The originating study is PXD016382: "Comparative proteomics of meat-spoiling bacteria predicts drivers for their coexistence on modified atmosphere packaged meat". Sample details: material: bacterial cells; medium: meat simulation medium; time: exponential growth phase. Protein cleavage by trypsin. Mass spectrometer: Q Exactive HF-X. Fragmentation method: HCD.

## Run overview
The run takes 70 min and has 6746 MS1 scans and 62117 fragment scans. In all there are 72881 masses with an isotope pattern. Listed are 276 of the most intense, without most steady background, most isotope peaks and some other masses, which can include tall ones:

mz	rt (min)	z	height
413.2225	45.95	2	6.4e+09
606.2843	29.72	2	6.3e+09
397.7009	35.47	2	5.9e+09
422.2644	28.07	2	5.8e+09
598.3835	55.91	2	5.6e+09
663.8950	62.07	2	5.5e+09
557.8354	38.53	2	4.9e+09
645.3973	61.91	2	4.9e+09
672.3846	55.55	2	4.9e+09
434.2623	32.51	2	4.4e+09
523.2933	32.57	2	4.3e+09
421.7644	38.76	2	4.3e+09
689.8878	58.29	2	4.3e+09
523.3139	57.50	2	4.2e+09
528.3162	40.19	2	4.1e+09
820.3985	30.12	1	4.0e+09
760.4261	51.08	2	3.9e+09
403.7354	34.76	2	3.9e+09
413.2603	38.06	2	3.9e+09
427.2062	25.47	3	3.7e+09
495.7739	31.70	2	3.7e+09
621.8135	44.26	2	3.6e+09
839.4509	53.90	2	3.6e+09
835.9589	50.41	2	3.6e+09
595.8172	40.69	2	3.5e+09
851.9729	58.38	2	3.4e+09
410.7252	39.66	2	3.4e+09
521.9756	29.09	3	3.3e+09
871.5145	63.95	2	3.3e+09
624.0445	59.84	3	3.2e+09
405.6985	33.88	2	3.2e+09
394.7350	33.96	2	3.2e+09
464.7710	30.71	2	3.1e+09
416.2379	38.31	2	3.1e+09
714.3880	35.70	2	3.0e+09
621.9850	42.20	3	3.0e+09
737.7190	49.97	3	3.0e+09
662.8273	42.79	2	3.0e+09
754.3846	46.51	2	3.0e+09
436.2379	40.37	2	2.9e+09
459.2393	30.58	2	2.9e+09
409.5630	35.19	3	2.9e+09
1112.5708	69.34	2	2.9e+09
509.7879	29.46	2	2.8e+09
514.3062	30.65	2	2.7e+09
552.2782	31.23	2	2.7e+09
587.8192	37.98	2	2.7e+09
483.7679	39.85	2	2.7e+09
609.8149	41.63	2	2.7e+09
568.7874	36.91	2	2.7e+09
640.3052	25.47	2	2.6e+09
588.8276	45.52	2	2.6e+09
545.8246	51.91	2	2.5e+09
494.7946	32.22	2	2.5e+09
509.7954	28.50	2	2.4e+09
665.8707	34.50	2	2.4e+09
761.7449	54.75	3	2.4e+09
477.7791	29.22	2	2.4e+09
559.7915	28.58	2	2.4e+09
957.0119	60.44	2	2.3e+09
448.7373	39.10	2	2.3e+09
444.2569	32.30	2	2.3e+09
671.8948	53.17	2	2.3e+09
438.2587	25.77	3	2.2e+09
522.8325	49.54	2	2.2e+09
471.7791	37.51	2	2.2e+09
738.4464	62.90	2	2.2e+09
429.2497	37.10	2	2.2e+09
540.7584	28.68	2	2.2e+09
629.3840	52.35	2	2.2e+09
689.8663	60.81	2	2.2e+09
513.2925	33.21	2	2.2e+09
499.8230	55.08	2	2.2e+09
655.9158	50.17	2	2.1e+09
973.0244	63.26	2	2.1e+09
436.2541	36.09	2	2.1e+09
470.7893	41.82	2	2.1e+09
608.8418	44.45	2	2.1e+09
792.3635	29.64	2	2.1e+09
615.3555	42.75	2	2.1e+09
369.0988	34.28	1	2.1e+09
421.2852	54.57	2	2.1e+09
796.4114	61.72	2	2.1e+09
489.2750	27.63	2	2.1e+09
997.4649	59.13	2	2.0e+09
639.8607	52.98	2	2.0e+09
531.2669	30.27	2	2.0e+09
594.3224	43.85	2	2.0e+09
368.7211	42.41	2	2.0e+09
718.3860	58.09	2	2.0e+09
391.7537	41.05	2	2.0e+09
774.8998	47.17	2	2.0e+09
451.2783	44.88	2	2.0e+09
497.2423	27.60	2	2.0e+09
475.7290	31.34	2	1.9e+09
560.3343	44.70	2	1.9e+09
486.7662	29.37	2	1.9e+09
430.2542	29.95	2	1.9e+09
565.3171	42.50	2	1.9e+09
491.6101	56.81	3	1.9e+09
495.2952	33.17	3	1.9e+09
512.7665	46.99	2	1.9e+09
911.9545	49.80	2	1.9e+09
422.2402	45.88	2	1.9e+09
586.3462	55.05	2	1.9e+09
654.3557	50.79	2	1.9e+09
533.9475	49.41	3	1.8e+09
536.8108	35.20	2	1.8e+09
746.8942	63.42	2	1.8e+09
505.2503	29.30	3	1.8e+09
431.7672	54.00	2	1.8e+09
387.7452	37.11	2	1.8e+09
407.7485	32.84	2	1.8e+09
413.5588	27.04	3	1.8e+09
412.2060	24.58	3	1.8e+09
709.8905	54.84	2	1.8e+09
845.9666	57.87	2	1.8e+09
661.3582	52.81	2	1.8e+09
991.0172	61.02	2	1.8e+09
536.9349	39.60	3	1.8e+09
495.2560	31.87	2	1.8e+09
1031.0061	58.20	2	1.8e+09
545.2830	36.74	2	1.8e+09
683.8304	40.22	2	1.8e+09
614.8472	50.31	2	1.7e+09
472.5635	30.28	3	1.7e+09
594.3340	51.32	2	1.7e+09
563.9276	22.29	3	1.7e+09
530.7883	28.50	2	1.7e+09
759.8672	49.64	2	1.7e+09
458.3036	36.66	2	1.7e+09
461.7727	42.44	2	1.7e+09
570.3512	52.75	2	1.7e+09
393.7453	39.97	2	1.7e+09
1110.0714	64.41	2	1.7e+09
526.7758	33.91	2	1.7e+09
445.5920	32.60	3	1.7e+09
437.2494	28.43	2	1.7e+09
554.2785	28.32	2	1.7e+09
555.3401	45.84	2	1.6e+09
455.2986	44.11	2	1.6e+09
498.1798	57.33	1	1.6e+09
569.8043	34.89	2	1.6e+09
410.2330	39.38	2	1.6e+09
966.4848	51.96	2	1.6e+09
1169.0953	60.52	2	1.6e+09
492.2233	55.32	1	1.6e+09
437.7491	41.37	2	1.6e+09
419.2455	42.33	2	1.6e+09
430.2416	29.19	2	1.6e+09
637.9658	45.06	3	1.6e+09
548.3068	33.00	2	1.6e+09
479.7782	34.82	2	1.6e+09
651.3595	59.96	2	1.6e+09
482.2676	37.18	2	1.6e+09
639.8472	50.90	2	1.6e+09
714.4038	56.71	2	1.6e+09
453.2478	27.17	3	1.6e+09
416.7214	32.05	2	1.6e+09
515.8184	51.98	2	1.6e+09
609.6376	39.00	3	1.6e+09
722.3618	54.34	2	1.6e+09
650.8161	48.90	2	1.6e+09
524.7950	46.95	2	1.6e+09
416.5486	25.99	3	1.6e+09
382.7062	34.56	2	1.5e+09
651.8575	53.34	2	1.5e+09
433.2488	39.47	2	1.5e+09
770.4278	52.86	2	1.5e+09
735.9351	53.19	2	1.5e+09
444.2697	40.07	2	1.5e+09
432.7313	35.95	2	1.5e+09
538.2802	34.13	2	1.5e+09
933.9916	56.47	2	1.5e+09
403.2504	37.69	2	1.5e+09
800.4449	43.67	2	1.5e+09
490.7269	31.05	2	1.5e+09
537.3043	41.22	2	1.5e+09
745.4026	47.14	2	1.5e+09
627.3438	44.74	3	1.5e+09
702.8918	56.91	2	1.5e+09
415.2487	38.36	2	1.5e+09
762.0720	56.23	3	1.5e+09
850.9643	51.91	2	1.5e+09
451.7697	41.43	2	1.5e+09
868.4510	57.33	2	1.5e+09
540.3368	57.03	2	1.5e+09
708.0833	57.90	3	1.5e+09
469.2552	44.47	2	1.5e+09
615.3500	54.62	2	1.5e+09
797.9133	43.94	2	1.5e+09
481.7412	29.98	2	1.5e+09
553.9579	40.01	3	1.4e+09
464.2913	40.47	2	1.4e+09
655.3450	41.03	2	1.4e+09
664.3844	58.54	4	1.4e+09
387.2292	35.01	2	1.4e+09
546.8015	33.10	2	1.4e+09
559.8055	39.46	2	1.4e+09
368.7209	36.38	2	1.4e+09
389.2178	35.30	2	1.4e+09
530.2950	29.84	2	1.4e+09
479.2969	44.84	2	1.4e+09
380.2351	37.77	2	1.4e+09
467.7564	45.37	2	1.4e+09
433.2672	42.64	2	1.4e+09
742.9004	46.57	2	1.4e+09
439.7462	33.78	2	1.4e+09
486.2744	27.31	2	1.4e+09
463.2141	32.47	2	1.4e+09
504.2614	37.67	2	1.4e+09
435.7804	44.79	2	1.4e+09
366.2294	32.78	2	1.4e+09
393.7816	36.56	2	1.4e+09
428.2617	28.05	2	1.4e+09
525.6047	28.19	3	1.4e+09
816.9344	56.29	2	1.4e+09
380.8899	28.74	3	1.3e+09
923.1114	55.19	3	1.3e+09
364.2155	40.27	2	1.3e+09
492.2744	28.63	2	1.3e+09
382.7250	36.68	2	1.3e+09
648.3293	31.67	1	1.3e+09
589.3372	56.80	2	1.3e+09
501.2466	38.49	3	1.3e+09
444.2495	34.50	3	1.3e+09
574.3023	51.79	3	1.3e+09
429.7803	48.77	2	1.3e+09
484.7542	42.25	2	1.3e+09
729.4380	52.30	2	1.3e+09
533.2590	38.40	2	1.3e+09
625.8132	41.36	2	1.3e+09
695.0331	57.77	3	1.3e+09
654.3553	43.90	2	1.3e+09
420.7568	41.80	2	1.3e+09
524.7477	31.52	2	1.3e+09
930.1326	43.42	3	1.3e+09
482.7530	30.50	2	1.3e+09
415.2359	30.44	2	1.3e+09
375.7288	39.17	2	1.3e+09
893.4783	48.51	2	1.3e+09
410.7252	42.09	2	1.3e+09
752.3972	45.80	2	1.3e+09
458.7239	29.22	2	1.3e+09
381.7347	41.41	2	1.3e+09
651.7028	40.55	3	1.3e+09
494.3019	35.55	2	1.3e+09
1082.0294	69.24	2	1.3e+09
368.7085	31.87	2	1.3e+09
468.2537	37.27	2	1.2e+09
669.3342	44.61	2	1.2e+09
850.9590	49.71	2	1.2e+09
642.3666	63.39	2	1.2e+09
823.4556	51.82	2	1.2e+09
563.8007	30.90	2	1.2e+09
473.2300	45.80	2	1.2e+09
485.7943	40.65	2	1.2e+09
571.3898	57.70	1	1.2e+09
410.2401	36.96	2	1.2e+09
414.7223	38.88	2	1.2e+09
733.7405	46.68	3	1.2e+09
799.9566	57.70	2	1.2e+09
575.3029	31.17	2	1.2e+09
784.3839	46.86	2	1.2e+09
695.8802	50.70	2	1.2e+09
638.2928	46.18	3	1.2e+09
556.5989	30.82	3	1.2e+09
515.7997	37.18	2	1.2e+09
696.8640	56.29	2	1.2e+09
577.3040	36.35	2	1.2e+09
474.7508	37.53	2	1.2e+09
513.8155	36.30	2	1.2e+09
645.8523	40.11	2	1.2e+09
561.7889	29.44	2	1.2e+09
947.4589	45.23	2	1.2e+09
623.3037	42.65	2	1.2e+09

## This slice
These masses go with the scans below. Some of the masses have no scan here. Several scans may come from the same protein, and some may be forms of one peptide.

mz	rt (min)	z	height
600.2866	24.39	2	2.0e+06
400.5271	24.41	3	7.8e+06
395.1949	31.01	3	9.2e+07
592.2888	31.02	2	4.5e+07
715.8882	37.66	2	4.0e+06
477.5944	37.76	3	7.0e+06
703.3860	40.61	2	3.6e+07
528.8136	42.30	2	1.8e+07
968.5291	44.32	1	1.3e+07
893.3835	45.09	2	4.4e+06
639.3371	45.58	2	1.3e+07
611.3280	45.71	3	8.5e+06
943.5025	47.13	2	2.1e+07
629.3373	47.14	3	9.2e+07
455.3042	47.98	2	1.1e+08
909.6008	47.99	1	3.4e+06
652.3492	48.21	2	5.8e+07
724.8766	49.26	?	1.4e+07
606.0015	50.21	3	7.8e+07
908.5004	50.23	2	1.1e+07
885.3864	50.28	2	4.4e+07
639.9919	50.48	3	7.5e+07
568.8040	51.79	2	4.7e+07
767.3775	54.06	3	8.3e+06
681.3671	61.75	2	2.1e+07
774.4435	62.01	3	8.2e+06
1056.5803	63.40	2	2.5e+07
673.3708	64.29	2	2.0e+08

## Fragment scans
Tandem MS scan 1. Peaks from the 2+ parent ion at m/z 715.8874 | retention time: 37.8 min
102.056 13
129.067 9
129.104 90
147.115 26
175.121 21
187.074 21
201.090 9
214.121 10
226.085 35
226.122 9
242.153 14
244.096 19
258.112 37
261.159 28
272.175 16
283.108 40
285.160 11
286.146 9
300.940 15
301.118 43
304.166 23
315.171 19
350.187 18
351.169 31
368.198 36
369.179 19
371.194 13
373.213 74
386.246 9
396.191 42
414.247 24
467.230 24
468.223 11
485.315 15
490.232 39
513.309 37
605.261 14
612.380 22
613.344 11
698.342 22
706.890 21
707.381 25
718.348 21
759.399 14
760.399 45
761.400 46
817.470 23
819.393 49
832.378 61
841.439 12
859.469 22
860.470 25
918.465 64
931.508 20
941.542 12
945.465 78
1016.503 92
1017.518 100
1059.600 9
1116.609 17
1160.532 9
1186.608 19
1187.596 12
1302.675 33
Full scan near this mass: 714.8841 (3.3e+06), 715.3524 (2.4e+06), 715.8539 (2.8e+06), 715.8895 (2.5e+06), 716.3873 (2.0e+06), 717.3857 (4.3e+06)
Proposed peptide: KGEVVVTLDGEER
Probability: 99%
Fragment assignments:
y1	175.121
y2	304.166
y4	490.232
y5	605.261
y6	718.348
y7	819.393
y8	918.465
y10	1116.609
y12	1302.675
b3	315.171
b5	513.309
b6	612.380
b9	941.542
a5	485.315
prec-NH3^2	707.381
GEV internal	286.146
imm. E	102.056

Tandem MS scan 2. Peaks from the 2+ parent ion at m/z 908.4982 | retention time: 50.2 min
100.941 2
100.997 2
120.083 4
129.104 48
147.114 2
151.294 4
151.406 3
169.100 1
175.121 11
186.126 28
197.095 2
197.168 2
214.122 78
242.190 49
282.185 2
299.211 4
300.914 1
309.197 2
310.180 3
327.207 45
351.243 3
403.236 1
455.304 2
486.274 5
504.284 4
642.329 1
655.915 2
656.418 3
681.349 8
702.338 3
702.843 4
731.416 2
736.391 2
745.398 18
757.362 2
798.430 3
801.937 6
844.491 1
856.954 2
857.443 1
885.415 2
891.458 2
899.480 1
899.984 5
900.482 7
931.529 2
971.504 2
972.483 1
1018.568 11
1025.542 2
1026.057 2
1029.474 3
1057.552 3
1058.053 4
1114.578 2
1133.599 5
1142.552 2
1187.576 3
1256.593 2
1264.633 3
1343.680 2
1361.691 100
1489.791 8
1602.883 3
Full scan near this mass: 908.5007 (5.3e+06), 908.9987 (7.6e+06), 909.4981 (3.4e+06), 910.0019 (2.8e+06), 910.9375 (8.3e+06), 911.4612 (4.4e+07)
Proposed peptide: NVLKPMDSSLNITLDR
Probability: 99%
Fragment assignments:
y1	175.121
y3	403.236
y4	504.284
y6	731.416
y7	844.491
y8	931.529
y9	1018.568
y10	1133.599
y11	1264.633
y12	1361.691
y12^2	681.349
y13	1489.791
y13^2	745.398
y14	1602.883
y14^2	801.937
b2	214.122
b3	327.207
b4	455.304
b7	798.430
y4-H2O	486.274
y12-H2O	1343.680
y13-H2O^2	736.391
b2-NH3	197.095
b3-H2O	309.197
b3-NH3	310.180
a2	186.126
a3	299.211
prec-NH3^2	899.984
LK internal	242.190
prec-NH3^2 M+1	900.482

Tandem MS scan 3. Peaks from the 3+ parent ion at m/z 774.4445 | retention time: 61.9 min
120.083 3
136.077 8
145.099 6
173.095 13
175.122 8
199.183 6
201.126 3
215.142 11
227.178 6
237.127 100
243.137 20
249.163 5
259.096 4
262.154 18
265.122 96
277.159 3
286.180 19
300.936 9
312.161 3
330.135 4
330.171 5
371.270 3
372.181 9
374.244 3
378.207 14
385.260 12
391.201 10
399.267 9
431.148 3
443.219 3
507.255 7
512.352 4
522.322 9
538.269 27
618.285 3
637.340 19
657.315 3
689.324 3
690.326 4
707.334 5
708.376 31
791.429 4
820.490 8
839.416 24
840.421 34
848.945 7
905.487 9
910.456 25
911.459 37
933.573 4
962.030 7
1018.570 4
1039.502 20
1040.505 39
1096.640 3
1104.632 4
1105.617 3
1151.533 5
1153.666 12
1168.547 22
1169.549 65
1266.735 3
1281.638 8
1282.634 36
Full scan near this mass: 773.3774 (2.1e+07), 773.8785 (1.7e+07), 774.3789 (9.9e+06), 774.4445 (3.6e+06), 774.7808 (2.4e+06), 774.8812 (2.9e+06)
Proposed peptide: TALILLDGEEIGYLGQIHPLR
Probability: 99%
Fragment assignments:
y1	175.122
y3	385.260
y4	522.322
y7	820.490
y8	933.573
y9	1096.640
y10	1153.666
y11	1266.735
y14^2	791.429
y15^2	848.945
y16^2	905.487
y17^2	962.030
y18^2	1018.570
b2	173.095
b3	286.180
b4	399.267
b5	512.352
y15-NH3^2	840.421
a2	145.099
a4	371.270
EEI internal	372.181
DGEE internal	431.148
imm. Y	136.077
Probable co-eluting peptide: TYIEEAMAVFESR (2+), giving y2 262.154, b2 265.122, b3 378.207, y3 391.201, b4 507.255, y4 538.269, y5 637.340, b6 707.334, y6 708.376, y7 839.416, y8 910.456, y9 1039.502, y10 1168.547, y11 1281.638

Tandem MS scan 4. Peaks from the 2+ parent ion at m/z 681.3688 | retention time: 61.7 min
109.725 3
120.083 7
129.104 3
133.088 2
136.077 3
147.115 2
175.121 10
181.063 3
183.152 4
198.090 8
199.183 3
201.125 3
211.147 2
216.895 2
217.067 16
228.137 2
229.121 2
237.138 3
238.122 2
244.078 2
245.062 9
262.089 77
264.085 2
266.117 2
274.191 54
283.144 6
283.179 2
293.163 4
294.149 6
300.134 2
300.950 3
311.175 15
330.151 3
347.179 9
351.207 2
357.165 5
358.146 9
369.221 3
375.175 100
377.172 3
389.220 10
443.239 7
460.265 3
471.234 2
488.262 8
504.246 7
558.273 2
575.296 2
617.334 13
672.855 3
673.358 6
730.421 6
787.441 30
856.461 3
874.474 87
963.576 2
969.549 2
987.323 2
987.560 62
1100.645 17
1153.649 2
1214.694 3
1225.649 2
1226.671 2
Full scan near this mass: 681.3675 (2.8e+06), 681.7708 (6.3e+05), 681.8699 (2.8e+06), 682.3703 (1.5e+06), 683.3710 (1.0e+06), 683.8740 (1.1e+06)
Proposed peptide: M[+15.9949]NLLSGLLDDVR
Probability: 99%
Fragment assignments:
y1	175.121
y2	274.191
y3	389.220
y4	504.246
y5	617.334
y6	730.421
y7	787.441
y8	874.474
y9	987.560
y10	1100.645
y11	1214.694
b2	262.089
b3	375.175
b4	488.262
b5	575.296
y8-H2O	856.461
y9-H2O	969.549
b2-CH4SO	198.090
b2-H2O	244.078
b2-NH3	245.062
b3-CH4SO	311.175
b3-H2O	357.165
b3-NH3	358.146
b4-NH3	471.234
a3	347.179
a4	460.265
prec-NH3^2	672.855
LS internal	201.125
NL internal	228.137
LD internal	229.121

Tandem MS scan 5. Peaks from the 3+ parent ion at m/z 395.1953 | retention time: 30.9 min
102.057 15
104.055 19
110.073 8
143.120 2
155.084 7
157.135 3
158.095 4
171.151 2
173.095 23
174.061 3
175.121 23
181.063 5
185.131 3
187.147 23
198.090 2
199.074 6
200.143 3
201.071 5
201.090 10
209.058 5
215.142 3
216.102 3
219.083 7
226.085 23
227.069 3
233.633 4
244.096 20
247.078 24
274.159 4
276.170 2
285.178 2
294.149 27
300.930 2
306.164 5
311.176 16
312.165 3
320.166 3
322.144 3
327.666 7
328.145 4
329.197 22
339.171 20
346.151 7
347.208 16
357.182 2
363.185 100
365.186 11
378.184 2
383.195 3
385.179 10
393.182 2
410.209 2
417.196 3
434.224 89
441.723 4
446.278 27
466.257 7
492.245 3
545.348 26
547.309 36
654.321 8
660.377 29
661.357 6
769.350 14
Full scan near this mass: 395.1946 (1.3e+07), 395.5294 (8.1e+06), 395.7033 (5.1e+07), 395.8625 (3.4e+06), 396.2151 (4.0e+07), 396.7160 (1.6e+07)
Proposed peptide: AETLDGMHPGR
Probability: 99%
Fragment assignments:
y1	175.121
y3	329.197
y4	466.257
y4^2	233.633
y6	654.321
y6^2	327.666
y7	769.350
y7^2	385.179
y8^2	441.723
y9^2	492.245
b2	201.090
y1-NH3	158.095
a2	173.095
imm. E	102.057
imm. M	104.055
imm. H	110.073

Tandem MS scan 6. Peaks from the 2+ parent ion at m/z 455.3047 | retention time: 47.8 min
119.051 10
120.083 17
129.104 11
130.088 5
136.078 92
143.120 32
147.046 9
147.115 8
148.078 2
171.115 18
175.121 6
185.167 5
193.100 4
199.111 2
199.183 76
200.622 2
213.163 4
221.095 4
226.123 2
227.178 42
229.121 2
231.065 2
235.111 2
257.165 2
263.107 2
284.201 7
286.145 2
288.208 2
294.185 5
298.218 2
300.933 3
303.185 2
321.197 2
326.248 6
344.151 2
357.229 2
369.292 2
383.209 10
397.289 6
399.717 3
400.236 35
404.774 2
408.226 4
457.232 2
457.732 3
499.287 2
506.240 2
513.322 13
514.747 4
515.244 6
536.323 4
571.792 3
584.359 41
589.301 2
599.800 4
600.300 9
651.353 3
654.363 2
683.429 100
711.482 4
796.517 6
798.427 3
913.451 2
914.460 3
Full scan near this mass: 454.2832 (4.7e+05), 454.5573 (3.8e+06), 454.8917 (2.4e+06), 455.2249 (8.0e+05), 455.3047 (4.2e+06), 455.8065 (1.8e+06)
Proposed peptide: IIVALPGAR
Probability: 99%
Fragment assignments:
y1	175.121
y3	303.185
y4	400.236
y4^2	200.622
y5	513.322
y5^2	257.165
y6	584.359
y7	683.429
y8	796.517
b2	227.178
b3	326.248
b4	397.289
y4-NH3	383.209
a2	199.183
a4	369.292
VA-CO internal	143.120
VA internal	171.115
IV-CO internal	185.167
IV internal	213.163
PGA internal	226.123
IVA internal	284.201
Probable co-eluting peptide: YGLDDFDKNFK (3+), giving y1 147.115, b2 221.095, y2 294.185, y4 536.323, y5 651.353, y6 798.427, y7 913.451

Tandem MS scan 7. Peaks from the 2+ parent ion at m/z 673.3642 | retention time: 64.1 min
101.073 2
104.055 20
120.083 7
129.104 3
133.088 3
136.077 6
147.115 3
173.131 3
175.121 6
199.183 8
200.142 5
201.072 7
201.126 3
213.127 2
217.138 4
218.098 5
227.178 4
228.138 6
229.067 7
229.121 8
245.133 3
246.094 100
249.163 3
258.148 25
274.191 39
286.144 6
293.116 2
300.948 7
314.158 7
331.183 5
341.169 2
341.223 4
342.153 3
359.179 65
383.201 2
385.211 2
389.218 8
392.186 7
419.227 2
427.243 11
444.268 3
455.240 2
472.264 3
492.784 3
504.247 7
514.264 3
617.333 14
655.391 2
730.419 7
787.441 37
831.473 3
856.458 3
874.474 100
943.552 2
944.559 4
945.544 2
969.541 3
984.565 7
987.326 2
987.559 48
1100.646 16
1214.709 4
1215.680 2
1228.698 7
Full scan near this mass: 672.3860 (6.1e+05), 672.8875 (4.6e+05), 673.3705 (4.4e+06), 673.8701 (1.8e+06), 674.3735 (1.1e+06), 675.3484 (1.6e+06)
Compared with scan 4, this peptide measures about 16.01 Da lighter. The peaks in common include scan 4's y3, y4, y5, y6, y7, y8, y9 and y10. Shifted by that mass: that scan's b4 to 472.264.
Proposed peptide: MNLLSGLLDDVR
Probability: 90%
Fragment assignments:
y1	175.121
y2	274.191
y3	389.218
y4	504.247
y5	617.333
y6	730.419
y7	787.441
y8	874.474
y9	987.559
y10	1100.646
b2	246.094
b3	359.179
b4	472.264
y8-H2O	856.458
y9-H2O	969.541
b2-NH3	229.067
b3-H2O	341.169
b3-NH3	342.153
b4-NH3	455.240
a2	218.098
a3	331.183
a4	444.268
LS-CO internal	173.131
LL-CO internal	199.183
NL-CO internal	200.142
LS internal	201.126
LL internal	227.178
NL internal	228.138
LD internal	229.121
LSG internal	258.148
NLL internal	341.223
imm. M	104.055

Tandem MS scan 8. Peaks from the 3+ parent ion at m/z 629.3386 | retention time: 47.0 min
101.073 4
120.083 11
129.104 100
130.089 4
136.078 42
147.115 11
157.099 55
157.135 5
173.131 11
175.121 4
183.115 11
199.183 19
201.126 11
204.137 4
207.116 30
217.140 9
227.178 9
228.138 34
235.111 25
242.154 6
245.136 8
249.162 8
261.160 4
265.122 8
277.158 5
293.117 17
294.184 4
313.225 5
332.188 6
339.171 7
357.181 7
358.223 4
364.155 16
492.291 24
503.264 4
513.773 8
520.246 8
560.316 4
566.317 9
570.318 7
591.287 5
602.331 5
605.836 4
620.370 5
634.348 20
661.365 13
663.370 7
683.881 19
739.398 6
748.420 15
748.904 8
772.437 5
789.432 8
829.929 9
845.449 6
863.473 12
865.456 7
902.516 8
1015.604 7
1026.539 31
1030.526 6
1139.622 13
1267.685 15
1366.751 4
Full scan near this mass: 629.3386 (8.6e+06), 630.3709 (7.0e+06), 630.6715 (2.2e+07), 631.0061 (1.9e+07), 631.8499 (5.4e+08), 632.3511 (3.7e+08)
Proposed peptide: GVAYEVGAIYDQKPTFK
Probability: 98%
Fragment assignments:
y1	147.115
y2	294.184
y4	492.291
y7	863.473
y8	1026.539
y8^2	513.773
y9	1139.622
y9^2	570.318
y10^2	605.836
y11	1267.685
y11^2	634.348
y12	1366.751
y12^2	683.881
y14^2	829.929
y15^2	865.456
b2	157.099
b3	228.138
b5	520.246
y1-NH3	130.089
y2-NH3	277.158
y13-H2O^2	739.398
a2	129.104
AY-CO internal	207.116
AY internal	235.111
GAI internal	242.154
YE-CO internal	265.122
YE internal	293.117
EVGA internal	357.181
AYE internal	364.155
imm. Q	101.073
imm. F	120.083
imm. Y	136.078
Probable co-eluting peptide: LLEEGLVADAAR (2+), giving y1 175.121, b2 227.178, y5 503.264, y6 602.331, y8 772.437, y10 1030.526

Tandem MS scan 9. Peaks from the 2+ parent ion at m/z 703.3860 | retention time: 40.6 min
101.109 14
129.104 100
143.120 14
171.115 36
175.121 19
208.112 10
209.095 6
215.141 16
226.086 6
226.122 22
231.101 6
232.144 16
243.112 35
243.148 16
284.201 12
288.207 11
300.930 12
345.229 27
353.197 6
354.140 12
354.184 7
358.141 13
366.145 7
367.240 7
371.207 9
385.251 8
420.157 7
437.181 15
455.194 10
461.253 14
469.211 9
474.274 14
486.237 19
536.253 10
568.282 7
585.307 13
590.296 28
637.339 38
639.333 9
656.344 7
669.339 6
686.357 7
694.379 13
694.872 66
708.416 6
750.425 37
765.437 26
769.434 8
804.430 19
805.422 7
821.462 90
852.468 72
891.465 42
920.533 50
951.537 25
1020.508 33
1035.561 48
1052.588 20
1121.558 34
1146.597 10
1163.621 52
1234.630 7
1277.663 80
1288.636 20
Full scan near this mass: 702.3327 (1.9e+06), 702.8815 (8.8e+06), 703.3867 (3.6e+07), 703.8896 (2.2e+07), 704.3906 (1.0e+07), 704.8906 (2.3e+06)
Proposed peptide: KNQDVALYEIGR
Probability: 99%
Fragment assignments:
y1	175.121
y2	232.144
y3	345.229
y4	474.274
y5	637.339
y6	750.425
y7	821.462
y8	920.533
y9	1035.561
y10	1163.621
y11	1277.663
y11^2	639.333
b2	243.148
b3	371.207
b4	486.237
b5	585.307
b6	656.344
b7	769.434
y7-NH3	804.430
y10-NH3	1146.597
b2-NH3	226.122
b3-H2O	353.197
b3-NH3	354.184
b4-NH3	469.211
b5-NH3	568.282
a1	101.109
prec-H2O^2	694.379
prec-NH3^2	694.872
NQ internal	243.112
NQD internal	358.141
Probable co-eluting peptide: VALTESTIEANTR (2+), giving b2 171.115, b3 284.201, b4 385.251, y4 461.253, y5 590.296, y8 891.465, y9 1020.508, y10 1121.558

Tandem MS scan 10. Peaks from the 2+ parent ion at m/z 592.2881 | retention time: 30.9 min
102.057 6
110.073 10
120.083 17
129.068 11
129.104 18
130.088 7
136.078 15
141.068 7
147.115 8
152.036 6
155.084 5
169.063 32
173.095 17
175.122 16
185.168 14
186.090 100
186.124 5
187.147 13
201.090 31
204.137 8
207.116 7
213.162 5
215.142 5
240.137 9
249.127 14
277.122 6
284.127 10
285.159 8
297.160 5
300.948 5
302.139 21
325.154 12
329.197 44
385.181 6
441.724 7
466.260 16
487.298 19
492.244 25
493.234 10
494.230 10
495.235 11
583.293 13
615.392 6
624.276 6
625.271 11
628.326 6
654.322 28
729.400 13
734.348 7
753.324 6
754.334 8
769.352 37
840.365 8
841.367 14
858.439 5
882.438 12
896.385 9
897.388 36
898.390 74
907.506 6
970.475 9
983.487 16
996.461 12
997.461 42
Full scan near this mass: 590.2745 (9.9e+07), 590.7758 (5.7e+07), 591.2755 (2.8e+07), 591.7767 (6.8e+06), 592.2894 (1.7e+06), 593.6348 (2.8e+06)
Same neutral mass as scan 5, in a different charge state and at about the same time. The peaks in common include that scan's y1, y3, y4, y6, y7, y7^2, y8^2 and y9^2.
Proposed peptide: AETLDGMHPGR
Probability: 99%
Fragment assignments:
y1	175.122
y3	329.197
y4	466.260
y6	654.322
y7	769.352
y7^2	385.181
y8	882.438
y8^2	441.724
y9	983.487
y9^2	492.244
b2	201.090
b3	302.139
b3-H2O	284.127
a2	173.095
imm. E	102.057
imm. H	110.073

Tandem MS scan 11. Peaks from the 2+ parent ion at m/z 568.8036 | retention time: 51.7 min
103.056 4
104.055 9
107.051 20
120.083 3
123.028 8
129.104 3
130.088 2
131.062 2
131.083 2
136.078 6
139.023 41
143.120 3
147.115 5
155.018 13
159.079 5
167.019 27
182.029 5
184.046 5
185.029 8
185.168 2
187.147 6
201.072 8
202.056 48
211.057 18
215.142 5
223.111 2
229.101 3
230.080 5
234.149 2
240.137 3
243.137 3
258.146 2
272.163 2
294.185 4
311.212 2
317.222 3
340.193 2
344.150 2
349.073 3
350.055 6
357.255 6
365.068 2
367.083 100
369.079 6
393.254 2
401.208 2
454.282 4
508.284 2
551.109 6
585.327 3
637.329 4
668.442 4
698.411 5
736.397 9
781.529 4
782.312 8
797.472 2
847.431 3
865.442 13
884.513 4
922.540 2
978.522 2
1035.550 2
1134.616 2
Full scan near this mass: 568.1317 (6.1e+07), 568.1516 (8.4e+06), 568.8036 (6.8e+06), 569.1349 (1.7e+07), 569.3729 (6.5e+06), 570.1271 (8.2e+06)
Proposed peptide: TGIEVEDVFK
Probability: 90%
Fragment assignments:
y1	147.115
y2	294.185
y3	393.254
y4	508.284
y5	637.329
y6	736.397
y7	865.442
y8	978.522
y9	1035.550
b2	159.079
b3	272.163
b4	401.208
y1-H2O	129.104
y1-NH3	130.088
y7-H2O	847.431
a2	131.083
imm. F	120.083

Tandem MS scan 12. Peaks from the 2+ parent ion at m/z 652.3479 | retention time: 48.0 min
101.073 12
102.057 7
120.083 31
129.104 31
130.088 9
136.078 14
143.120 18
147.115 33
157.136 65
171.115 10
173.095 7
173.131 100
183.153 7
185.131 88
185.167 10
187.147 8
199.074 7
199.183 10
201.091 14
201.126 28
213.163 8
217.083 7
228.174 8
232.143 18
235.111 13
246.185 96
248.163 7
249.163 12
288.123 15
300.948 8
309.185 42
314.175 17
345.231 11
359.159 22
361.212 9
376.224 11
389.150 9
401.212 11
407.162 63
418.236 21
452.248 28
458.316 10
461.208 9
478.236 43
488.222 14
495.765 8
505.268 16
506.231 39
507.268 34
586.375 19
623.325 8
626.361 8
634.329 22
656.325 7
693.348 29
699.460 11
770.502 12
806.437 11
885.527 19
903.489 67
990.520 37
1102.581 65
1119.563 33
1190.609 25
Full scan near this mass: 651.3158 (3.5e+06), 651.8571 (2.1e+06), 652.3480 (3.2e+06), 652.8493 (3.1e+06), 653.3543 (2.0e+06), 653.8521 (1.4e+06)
Proposed peptide: IAESPLWMQTK
Probability: 99%
Fragment assignments:
y1	147.115
y2	248.163
y3	376.224
y4	507.268
y5	693.348
y6	806.437
y7	903.489
y7^2	452.248
y8	990.520
y8^2	495.765
y9	1119.563
y10	1190.609
b2	185.131
b3	314.175
b4	401.212
y1-H2O	129.104
y1-NH3	130.088
a2	157.136
AES internal	288.123
imm. Q	101.073
imm. E	102.057
Probable co-eluting peptide: TVGC[+57.0215]DAIQIIGR (2+), giving b2 201.126, y2 232.143, y3 345.231, y4 458.316, y5 586.375, y6 699.460, y7 770.502, y8 885.527, y10 1102.581

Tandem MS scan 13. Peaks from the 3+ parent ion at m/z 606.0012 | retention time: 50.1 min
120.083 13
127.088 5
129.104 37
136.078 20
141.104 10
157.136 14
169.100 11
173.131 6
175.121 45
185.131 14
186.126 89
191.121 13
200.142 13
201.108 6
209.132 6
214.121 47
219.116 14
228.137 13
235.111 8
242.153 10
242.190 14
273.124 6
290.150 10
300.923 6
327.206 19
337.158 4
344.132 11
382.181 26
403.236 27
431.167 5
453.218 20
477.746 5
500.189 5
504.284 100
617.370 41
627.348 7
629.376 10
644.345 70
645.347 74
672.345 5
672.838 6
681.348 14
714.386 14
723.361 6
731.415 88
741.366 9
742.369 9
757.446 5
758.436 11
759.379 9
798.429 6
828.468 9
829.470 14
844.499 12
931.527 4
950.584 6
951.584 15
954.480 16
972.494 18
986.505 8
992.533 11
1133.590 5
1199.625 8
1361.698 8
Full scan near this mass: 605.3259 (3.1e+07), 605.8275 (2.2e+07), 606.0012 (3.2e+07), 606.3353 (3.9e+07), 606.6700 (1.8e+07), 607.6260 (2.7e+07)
The same neutral mass as scan 2, in a different charge state and at about the same time. Shared peaks include scan 2's y3, y4, y6, y7, y8, y10, y12 and y12^2.
Proposed peptide: NVLKPMDSSLNITLDR
Probability: 99%
Fragment assignments:
y1	175.121
y2	290.150
y3	403.236
y4	504.284
y5	617.370
y6	731.415
y7	844.499
y8	931.527
y10	1133.590
y12	1361.698
y12^2	681.348
b2	214.121
b3	327.206
b7	798.429
b9	972.494
b11	1199.625
y2-NH3	273.124
y6-NH3	714.386
y12-H2O^2	672.345
y12-NH3^2	672.838
b9-H2O	954.480
b9-H2O^2	477.746
a2	186.126
LN-CO internal	200.142
LN internal	228.137
LK internal	242.190
PMD internal	344.132
PMDS internal	431.167
Probable co-eluting peptide: AFYAIPGSLDR (2+), giving b2 219.116, b3 382.181, b4 453.218, y6 644.345, y8 828.468

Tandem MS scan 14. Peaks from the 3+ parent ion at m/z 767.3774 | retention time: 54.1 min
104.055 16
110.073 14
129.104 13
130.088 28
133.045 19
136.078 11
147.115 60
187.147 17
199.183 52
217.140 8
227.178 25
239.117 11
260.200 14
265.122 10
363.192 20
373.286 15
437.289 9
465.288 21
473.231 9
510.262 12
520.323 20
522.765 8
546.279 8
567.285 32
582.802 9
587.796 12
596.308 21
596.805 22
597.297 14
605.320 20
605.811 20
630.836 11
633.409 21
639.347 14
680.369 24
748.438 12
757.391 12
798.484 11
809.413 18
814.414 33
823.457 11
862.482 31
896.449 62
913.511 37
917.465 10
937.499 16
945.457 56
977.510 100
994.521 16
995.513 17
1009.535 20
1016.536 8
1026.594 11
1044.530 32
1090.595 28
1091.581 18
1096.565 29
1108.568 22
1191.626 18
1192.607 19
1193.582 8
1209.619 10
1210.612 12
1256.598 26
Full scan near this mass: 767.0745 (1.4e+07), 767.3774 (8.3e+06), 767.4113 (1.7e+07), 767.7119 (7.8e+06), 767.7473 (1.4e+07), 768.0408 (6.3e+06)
Proposed peptide: IRGEVSN[+0.9840]GMVC[+57.0215]SLSELGFSEK
Probability: 95%
Fragment assignments:
y1	147.115
y3	363.192
y4	510.262
y5	567.285
y6	680.369
y7	809.413
y8	896.449
y9	1009.535
y10	1096.565
y11	1256.598
b7	757.391
b8	814.414
b9	945.457
b9^2	473.231
b10	1044.530
b10^2	522.765
y1-H2O	129.104
y1-NH3	130.088
a9	917.465
a10	1016.536
imm. M	104.055
imm. C(cam)	133.045

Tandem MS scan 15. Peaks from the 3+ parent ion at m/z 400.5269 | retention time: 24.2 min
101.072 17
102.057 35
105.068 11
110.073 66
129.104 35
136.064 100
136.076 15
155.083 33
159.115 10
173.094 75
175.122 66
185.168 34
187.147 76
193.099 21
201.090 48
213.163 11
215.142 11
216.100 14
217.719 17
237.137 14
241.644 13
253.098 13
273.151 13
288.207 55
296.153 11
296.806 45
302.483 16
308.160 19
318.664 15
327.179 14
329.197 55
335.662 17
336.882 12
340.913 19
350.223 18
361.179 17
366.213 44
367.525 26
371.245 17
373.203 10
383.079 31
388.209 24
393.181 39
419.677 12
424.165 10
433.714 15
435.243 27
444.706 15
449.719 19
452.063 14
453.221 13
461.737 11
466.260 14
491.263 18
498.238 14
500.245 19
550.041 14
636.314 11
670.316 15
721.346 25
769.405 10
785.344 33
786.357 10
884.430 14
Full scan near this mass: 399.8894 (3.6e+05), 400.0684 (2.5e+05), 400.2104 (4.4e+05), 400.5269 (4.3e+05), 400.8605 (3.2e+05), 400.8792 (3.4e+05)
Against scan 5, the neutral mass is about 15.99 Da heavier. Shared peaks include that scan's b2, y1, y3 and y4. Moved by the same mass, divided by the ion's charge: scan 5's y6 to 670.316, y6^2 to 335.662, y7 to 785.344, y7^2 to 393.181, y8^2 to 449.719.
Proposed peptide: AETLDGM[+15.9949]HPGR
Probability: 99%
Fragment assignments:
y1	175.122
y3	329.197
y4	466.260
y6	670.316
y6^2	335.662
y7	785.344
y7^2	393.181
y8^2	449.719
y9^2	500.245
b2	201.090
y7-CH4SO	721.346
y7-CH4SO^2	361.179
a2	173.094
imm. E	102.057
imm. H	110.073

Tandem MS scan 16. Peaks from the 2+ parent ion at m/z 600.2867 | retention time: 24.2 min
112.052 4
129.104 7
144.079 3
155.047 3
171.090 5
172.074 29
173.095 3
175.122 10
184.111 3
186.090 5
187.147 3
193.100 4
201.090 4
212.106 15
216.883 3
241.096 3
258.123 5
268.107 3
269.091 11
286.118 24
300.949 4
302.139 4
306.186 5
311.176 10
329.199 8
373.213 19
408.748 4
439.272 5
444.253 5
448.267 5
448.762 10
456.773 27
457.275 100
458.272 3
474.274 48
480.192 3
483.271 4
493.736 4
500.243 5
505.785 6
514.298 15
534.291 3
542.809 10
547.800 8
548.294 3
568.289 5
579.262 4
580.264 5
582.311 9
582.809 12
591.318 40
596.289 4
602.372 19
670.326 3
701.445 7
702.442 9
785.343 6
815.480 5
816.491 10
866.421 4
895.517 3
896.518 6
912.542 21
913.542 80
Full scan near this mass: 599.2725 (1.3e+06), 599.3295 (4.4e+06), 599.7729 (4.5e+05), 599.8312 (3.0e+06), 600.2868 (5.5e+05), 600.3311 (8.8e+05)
The same neutral mass as scan 15, in a different charge state and at about the same time. The peaks in common include scan 15's b2, y1, y3, y6, y7 and y9^2.
Proposed peptide: AETLDGM[+15.9949]HPGR
Probability: 90%
Fragment assignments:
y1	175.122
y3	329.199
y6	670.326
y7	785.343
y9^2	500.243
b2	201.090
b3	302.139
a2	173.095
prec-CH4SO^2	568.289

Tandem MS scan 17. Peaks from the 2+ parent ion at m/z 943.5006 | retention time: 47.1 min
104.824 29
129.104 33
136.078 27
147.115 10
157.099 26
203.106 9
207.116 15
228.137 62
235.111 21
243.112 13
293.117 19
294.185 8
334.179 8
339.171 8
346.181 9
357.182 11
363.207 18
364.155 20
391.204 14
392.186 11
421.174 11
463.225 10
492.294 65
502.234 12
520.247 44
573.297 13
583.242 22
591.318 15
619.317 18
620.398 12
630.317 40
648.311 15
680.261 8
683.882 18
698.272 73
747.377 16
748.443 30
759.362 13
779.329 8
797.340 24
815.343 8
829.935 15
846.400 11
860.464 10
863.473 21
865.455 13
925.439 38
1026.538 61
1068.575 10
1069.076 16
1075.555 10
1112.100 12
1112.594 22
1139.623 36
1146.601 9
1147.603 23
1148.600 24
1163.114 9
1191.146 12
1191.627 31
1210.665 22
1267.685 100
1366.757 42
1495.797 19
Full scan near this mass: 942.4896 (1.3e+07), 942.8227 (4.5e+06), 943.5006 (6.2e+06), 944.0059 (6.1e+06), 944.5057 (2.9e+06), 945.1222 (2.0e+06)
Same neutral mass as scan 8, in a different charge state and at about the same time. The peaks in common include that scan's y7, y8, y9, y11, y12, y12^2, y14^2 and y15^2.
Proposed peptide: GVAYEVGAIYDQKPTFK
Probability: 99%
Fragment assignments:
y1	147.115
y2	294.185
y6	748.443
y7	863.473
y8	1026.538
y9	1139.623
y10	1210.665
y11	1267.685
y12	1366.757
y12^2	683.882
y13	1495.797
y14^2	829.935
y15^2	865.455
b2	157.099
b3	228.137
b4	391.204
b5	520.247
b6	619.317
b8	747.377
b9	860.464
b5-H2O	502.234
a2	129.104
a4	363.207
a6	591.318
AY-CO internal	207.116
AY internal	235.111
YE internal	293.117
VAY internal	334.179
PTF internal	346.181
EVGA internal	357.182
AYE internal	364.155
YEV internal	392.186
VAYE internal	463.225
imm. Y	136.078

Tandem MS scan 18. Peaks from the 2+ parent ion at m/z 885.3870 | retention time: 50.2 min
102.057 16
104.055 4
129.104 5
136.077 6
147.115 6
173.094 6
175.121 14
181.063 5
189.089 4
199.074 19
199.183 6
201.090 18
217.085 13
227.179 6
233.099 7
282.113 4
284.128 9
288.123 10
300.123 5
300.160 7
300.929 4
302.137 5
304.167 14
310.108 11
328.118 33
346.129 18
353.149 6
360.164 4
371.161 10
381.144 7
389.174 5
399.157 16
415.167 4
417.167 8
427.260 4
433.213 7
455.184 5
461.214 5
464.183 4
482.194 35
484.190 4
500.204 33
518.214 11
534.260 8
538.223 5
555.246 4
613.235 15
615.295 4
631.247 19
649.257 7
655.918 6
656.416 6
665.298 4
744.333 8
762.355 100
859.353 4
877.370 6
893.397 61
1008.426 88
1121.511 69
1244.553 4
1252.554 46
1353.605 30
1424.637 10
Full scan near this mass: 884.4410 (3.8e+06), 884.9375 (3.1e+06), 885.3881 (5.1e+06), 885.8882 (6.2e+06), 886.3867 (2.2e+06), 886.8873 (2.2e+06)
Proposed peptide: ESEATMLDMPMTEER
Probability: 99%
Fragment assignments:
y1	175.121
y2	304.167
y3	433.213
y4	534.260
y5	665.298
y6	762.355
y7	893.397
y8	1008.426
y9	1121.511
y10	1252.554
y11	1353.605
y12	1424.637
b2	217.085
b3	346.129
b4	417.167
b5	518.214
b6	649.257
b8	877.370
b2-H2O	199.074
b3-H2O	328.118
b4-H2O	399.157
b5-H2O	500.204
b6-H2O	631.247
b7-H2O	744.333
b8-H2O	859.353
a1	102.057
a2	189.089
a4	389.174
AT internal	173.094
EA internal	201.090
TM internal	233.099
EAT-H2O internal	284.128
SEA internal	288.123
EAT internal	302.137
MLD internal	360.164
TMLD internal	461.214
imm. M	104.055

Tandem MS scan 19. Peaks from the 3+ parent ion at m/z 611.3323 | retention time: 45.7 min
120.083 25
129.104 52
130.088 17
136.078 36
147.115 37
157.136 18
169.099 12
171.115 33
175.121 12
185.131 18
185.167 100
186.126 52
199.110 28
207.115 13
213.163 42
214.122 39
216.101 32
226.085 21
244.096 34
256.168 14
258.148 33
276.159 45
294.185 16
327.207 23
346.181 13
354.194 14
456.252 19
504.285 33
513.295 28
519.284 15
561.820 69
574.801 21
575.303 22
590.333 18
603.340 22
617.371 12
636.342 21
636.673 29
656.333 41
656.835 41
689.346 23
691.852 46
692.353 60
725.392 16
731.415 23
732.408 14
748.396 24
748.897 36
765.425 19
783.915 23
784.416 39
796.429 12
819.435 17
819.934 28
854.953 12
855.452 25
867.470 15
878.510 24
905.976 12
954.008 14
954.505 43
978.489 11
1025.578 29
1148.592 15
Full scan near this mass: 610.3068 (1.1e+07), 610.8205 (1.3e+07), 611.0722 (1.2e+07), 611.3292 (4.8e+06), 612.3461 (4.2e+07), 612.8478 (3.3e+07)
Relative to scan 2, this peptide measures about 15.99 Da heavier. Shared peaks include scan 2's b2, b3, y1, y4 and y6. Moved by the same mass, divided by the ion's charge: scan 2's y12^2 to 689.346.
Proposed peptide: NVLKPM[+15.9949]DSSLNITLDR
Probability: 90%
Fragment assignments:
y1	175.121
y4	504.285
y5	617.371
y6	731.415
y12^2	689.346
b2	214.122
b3	327.207
a2	186.126

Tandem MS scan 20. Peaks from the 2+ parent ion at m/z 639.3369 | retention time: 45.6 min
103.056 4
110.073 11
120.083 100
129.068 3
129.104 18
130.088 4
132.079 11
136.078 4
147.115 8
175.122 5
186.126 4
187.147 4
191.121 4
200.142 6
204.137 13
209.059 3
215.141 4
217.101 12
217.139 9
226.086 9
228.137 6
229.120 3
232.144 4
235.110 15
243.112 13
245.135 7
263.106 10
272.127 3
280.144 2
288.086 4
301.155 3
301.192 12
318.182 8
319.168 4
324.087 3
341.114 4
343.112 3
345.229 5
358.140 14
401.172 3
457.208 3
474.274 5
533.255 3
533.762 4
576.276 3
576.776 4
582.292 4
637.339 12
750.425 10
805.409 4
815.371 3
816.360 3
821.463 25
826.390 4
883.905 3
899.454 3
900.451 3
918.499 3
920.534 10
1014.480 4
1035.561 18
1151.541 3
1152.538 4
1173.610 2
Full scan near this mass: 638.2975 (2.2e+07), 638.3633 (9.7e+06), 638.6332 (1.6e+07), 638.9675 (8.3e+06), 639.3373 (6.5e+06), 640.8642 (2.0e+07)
Compared with scan 9, this peptide measures about 128.10 Da lighter. Shared peaks include scan 9's y2, y3, y4, y5, y6, y7, y8 and y9. Shifted by that mass: that scan's b3 to 243.112 (b2 here), b4 to 358.140 (b3 here), b5 to 457.208 (b4 here).
Proposed peptide: NQDVALYEIGR
Probability: 99%
Fragment assignments:
y1	175.122
y2	232.144
y3	345.229
y4	474.274
y5	637.339
y6	750.425
y7	821.463
y8	920.534
y9	1035.561
b2	243.112
b3	358.140
b4	457.208
b2-NH3	226.086
b3-NH3	341.114
imm. Y	136.078

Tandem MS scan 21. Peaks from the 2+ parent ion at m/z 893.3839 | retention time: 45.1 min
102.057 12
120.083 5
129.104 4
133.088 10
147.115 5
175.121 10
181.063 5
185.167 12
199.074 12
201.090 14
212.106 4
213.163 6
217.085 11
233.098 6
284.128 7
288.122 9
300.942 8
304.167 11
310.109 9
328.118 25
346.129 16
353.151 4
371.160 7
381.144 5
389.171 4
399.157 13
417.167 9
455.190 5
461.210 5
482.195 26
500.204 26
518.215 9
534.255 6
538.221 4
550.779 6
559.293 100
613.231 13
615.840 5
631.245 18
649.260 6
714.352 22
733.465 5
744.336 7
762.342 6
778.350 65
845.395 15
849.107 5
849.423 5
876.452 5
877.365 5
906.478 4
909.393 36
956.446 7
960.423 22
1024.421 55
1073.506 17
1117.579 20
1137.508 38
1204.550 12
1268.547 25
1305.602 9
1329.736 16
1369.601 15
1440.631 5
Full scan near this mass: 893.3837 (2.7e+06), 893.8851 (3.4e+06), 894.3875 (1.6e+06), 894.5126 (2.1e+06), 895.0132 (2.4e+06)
Against scan 18, the neutral mass is about 15.99 Da heavier. The peaks in common include scan 18's b3, b4, b5, b6, b8, y1, y2 and y4. Shifted by that mass: that scan's y6 to 778.350, y7 to 909.393, y8 to 1024.421, y9 to 1137.508, y10 to 1268.547.
Proposed peptide: ESEATMLDMPM[+15.9949]TEER
Probability: 99%
Fragment assignments:
y1	175.121
y2	304.167
y4	534.255
y6	778.350
y7	909.393
y8	1024.421
y9	1137.508
y10	1268.547
y11	1369.601
y12	1440.631
b2	217.085
b3	346.129
b4	417.167
b5	518.215
b6	649.260
b7	762.342
b8	877.365
y6-CH4SO	714.352
y7-CH4SO	845.395
y8-CH4SO	960.423
y9-CH4SO	1073.506
y10-CH4SO	1204.550
y11-CH4SO	1305.602
b2-H2O	199.074
b3-H2O	328.118
b4-H2O	399.157
b5-H2O	500.204
b6-H2O	631.245
b7-H2O	744.336
a1	102.057
a4	389.171
EA internal	201.090
TM internal	233.098
SEA internal	288.122
TMLD internal	461.210

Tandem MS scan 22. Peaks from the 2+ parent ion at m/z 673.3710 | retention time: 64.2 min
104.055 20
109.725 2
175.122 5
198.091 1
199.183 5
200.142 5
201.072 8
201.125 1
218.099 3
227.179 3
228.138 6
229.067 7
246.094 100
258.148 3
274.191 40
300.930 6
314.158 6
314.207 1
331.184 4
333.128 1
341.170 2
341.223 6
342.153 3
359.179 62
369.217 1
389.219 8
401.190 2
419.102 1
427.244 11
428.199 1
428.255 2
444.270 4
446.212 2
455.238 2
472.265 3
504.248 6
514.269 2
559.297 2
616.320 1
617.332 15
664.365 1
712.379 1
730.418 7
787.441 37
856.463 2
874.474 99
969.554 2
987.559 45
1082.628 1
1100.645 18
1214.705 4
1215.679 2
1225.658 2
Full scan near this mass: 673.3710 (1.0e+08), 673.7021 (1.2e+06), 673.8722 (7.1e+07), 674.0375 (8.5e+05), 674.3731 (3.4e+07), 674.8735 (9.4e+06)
Same precursor as scan 7 and at about the same time. Shared peaks include scan 7's y3, y4, y5, y6, y7, y8, y9 and y10.
Proposed peptide: MNLLSGLLDDVR
Probability: 99%
Fragment assignments:
y1	175.122
y2	274.191
y3	389.219
y4	504.248
y5	617.332
y6	730.418
y7	787.441
y8	874.474
y9	987.559
y10	1100.645
b2	246.094
b3	359.179
b4	472.265
b5	559.297
b6	616.320
y8-H2O	856.463
y9-H2O	969.554
y10-H2O	1082.628
b2-NH3	229.067
b3-H2O	341.170
b3-NH3	342.153
b4-NH3	455.238
b7-NH3	712.379
a2	218.099
a3	331.184
a4	444.270
prec-H2O^2	664.365
LL-CO internal	199.183
NL-CO internal	200.142
LS internal	201.125
LL internal	227.179
NL internal	228.138
LSG internal	258.148
NLL internal	341.223
NLLS internal	428.255
imm. M	104.055

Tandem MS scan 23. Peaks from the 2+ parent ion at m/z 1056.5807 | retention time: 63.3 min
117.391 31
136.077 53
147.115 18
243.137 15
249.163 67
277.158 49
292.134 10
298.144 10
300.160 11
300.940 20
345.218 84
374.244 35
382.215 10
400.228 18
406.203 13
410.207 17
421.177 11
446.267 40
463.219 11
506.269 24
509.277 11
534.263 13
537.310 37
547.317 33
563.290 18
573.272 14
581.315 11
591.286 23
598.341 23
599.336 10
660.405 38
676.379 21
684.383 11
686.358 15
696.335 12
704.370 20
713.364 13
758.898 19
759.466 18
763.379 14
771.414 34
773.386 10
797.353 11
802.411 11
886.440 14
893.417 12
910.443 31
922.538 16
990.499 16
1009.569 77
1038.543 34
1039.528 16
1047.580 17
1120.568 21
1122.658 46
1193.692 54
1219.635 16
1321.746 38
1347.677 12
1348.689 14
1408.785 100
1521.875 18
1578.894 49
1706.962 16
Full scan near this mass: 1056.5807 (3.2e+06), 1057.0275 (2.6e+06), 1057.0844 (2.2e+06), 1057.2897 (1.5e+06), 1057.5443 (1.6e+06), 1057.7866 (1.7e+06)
Proposed peptide: YLEGAGLSQAISYVLTTPTK
Probability: 99%
Fragment assignments:
y1	147.115
y3	345.218
y4	446.267
y5	547.317
y6	660.405
y7	759.466
y8	922.538
y9	1009.569
y10	1122.658
y11	1193.692
y12	1321.746
y13	1408.785
y14	1521.875
y15	1578.894
y17	1706.962
b2	277.158
b3	406.203
b5	534.263
b6	591.286
b7	704.370
b10	990.499
b6-H2O	573.272
b7-H2O	686.358
b8-H2O	773.386
a2	249.163
a5	506.269
a6	563.290
a7	676.379
prec-H2O^2	1047.580
LE internal	243.137
LEG internal	300.160
imm. Y	136.077

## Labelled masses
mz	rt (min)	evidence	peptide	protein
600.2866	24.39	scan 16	AETLDGM[+15.9949]HPGR	pheT
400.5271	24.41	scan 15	AETLDGM[+15.9949]HPGR	pheT
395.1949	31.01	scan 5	AETLDGMHPGR	pheT
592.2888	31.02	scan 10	AETLDGMHPGR	pheT
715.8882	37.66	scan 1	KGEVVVTLDGEER	pheT
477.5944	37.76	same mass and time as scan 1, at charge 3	KGEVVVTLDGEER	pheT
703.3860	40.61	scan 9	KNQDVALYEIGR	pheT
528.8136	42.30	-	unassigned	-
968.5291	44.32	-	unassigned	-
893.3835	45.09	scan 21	ESEATMLDMPM[+15.9949]TEER	pheT
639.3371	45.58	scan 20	NQDVALYEIGR	pheT
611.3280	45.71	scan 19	NVLKPM[+15.9949]DSSLNITLDR	pheT
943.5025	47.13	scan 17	GVAYEVGAIYDQKPTFK	pheT
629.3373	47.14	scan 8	GVAYEVGAIYDQKPTFK	pheT
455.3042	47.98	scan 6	IIVALPGAR	pheT
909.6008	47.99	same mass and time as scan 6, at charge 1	IIVALPGAR	pheT
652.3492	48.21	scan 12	IAESPLWMQTK	pheT
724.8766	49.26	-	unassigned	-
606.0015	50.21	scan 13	NVLKPMDSSLNITLDR	pheT
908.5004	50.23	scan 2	NVLKPMDSSLNITLDR	pheT
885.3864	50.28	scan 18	ESEATMLDMPMTEER	pheT
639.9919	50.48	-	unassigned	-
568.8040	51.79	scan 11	TGIEVEDVFK	pheT
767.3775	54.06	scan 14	IRGEVSN[+0.9840]GMVC[+57.0215]SLSELGFSEK	pheT
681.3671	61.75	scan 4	M[+15.9949]NLLSGLLDDVR	pheT
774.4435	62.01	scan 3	TALILLDGEEIGYLGQIHPLR	pheT
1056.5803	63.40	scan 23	YLEGAGLSQAISYVLTTPTK	pheT
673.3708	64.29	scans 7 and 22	MNLLSGLLDDVR	pheT

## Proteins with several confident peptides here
- Scans 1, 2, 3, 4, 5, 6, 7, 8, 9, 10, 11, 12, 13, 14, 15, 16, 17, 18, 19, 20, 21, 22 and 23: 14 peptides of Phenylalanine--tRNA ligase beta subunit (pheT, A0A7Z8CXK6). These scans cover residues 32-41, 94-102, 114-134, 184-200, 239-249, 296-308, 409-424, 513-532, 540-554, 559-570, 576-587 and 651-682 of its 808 residues.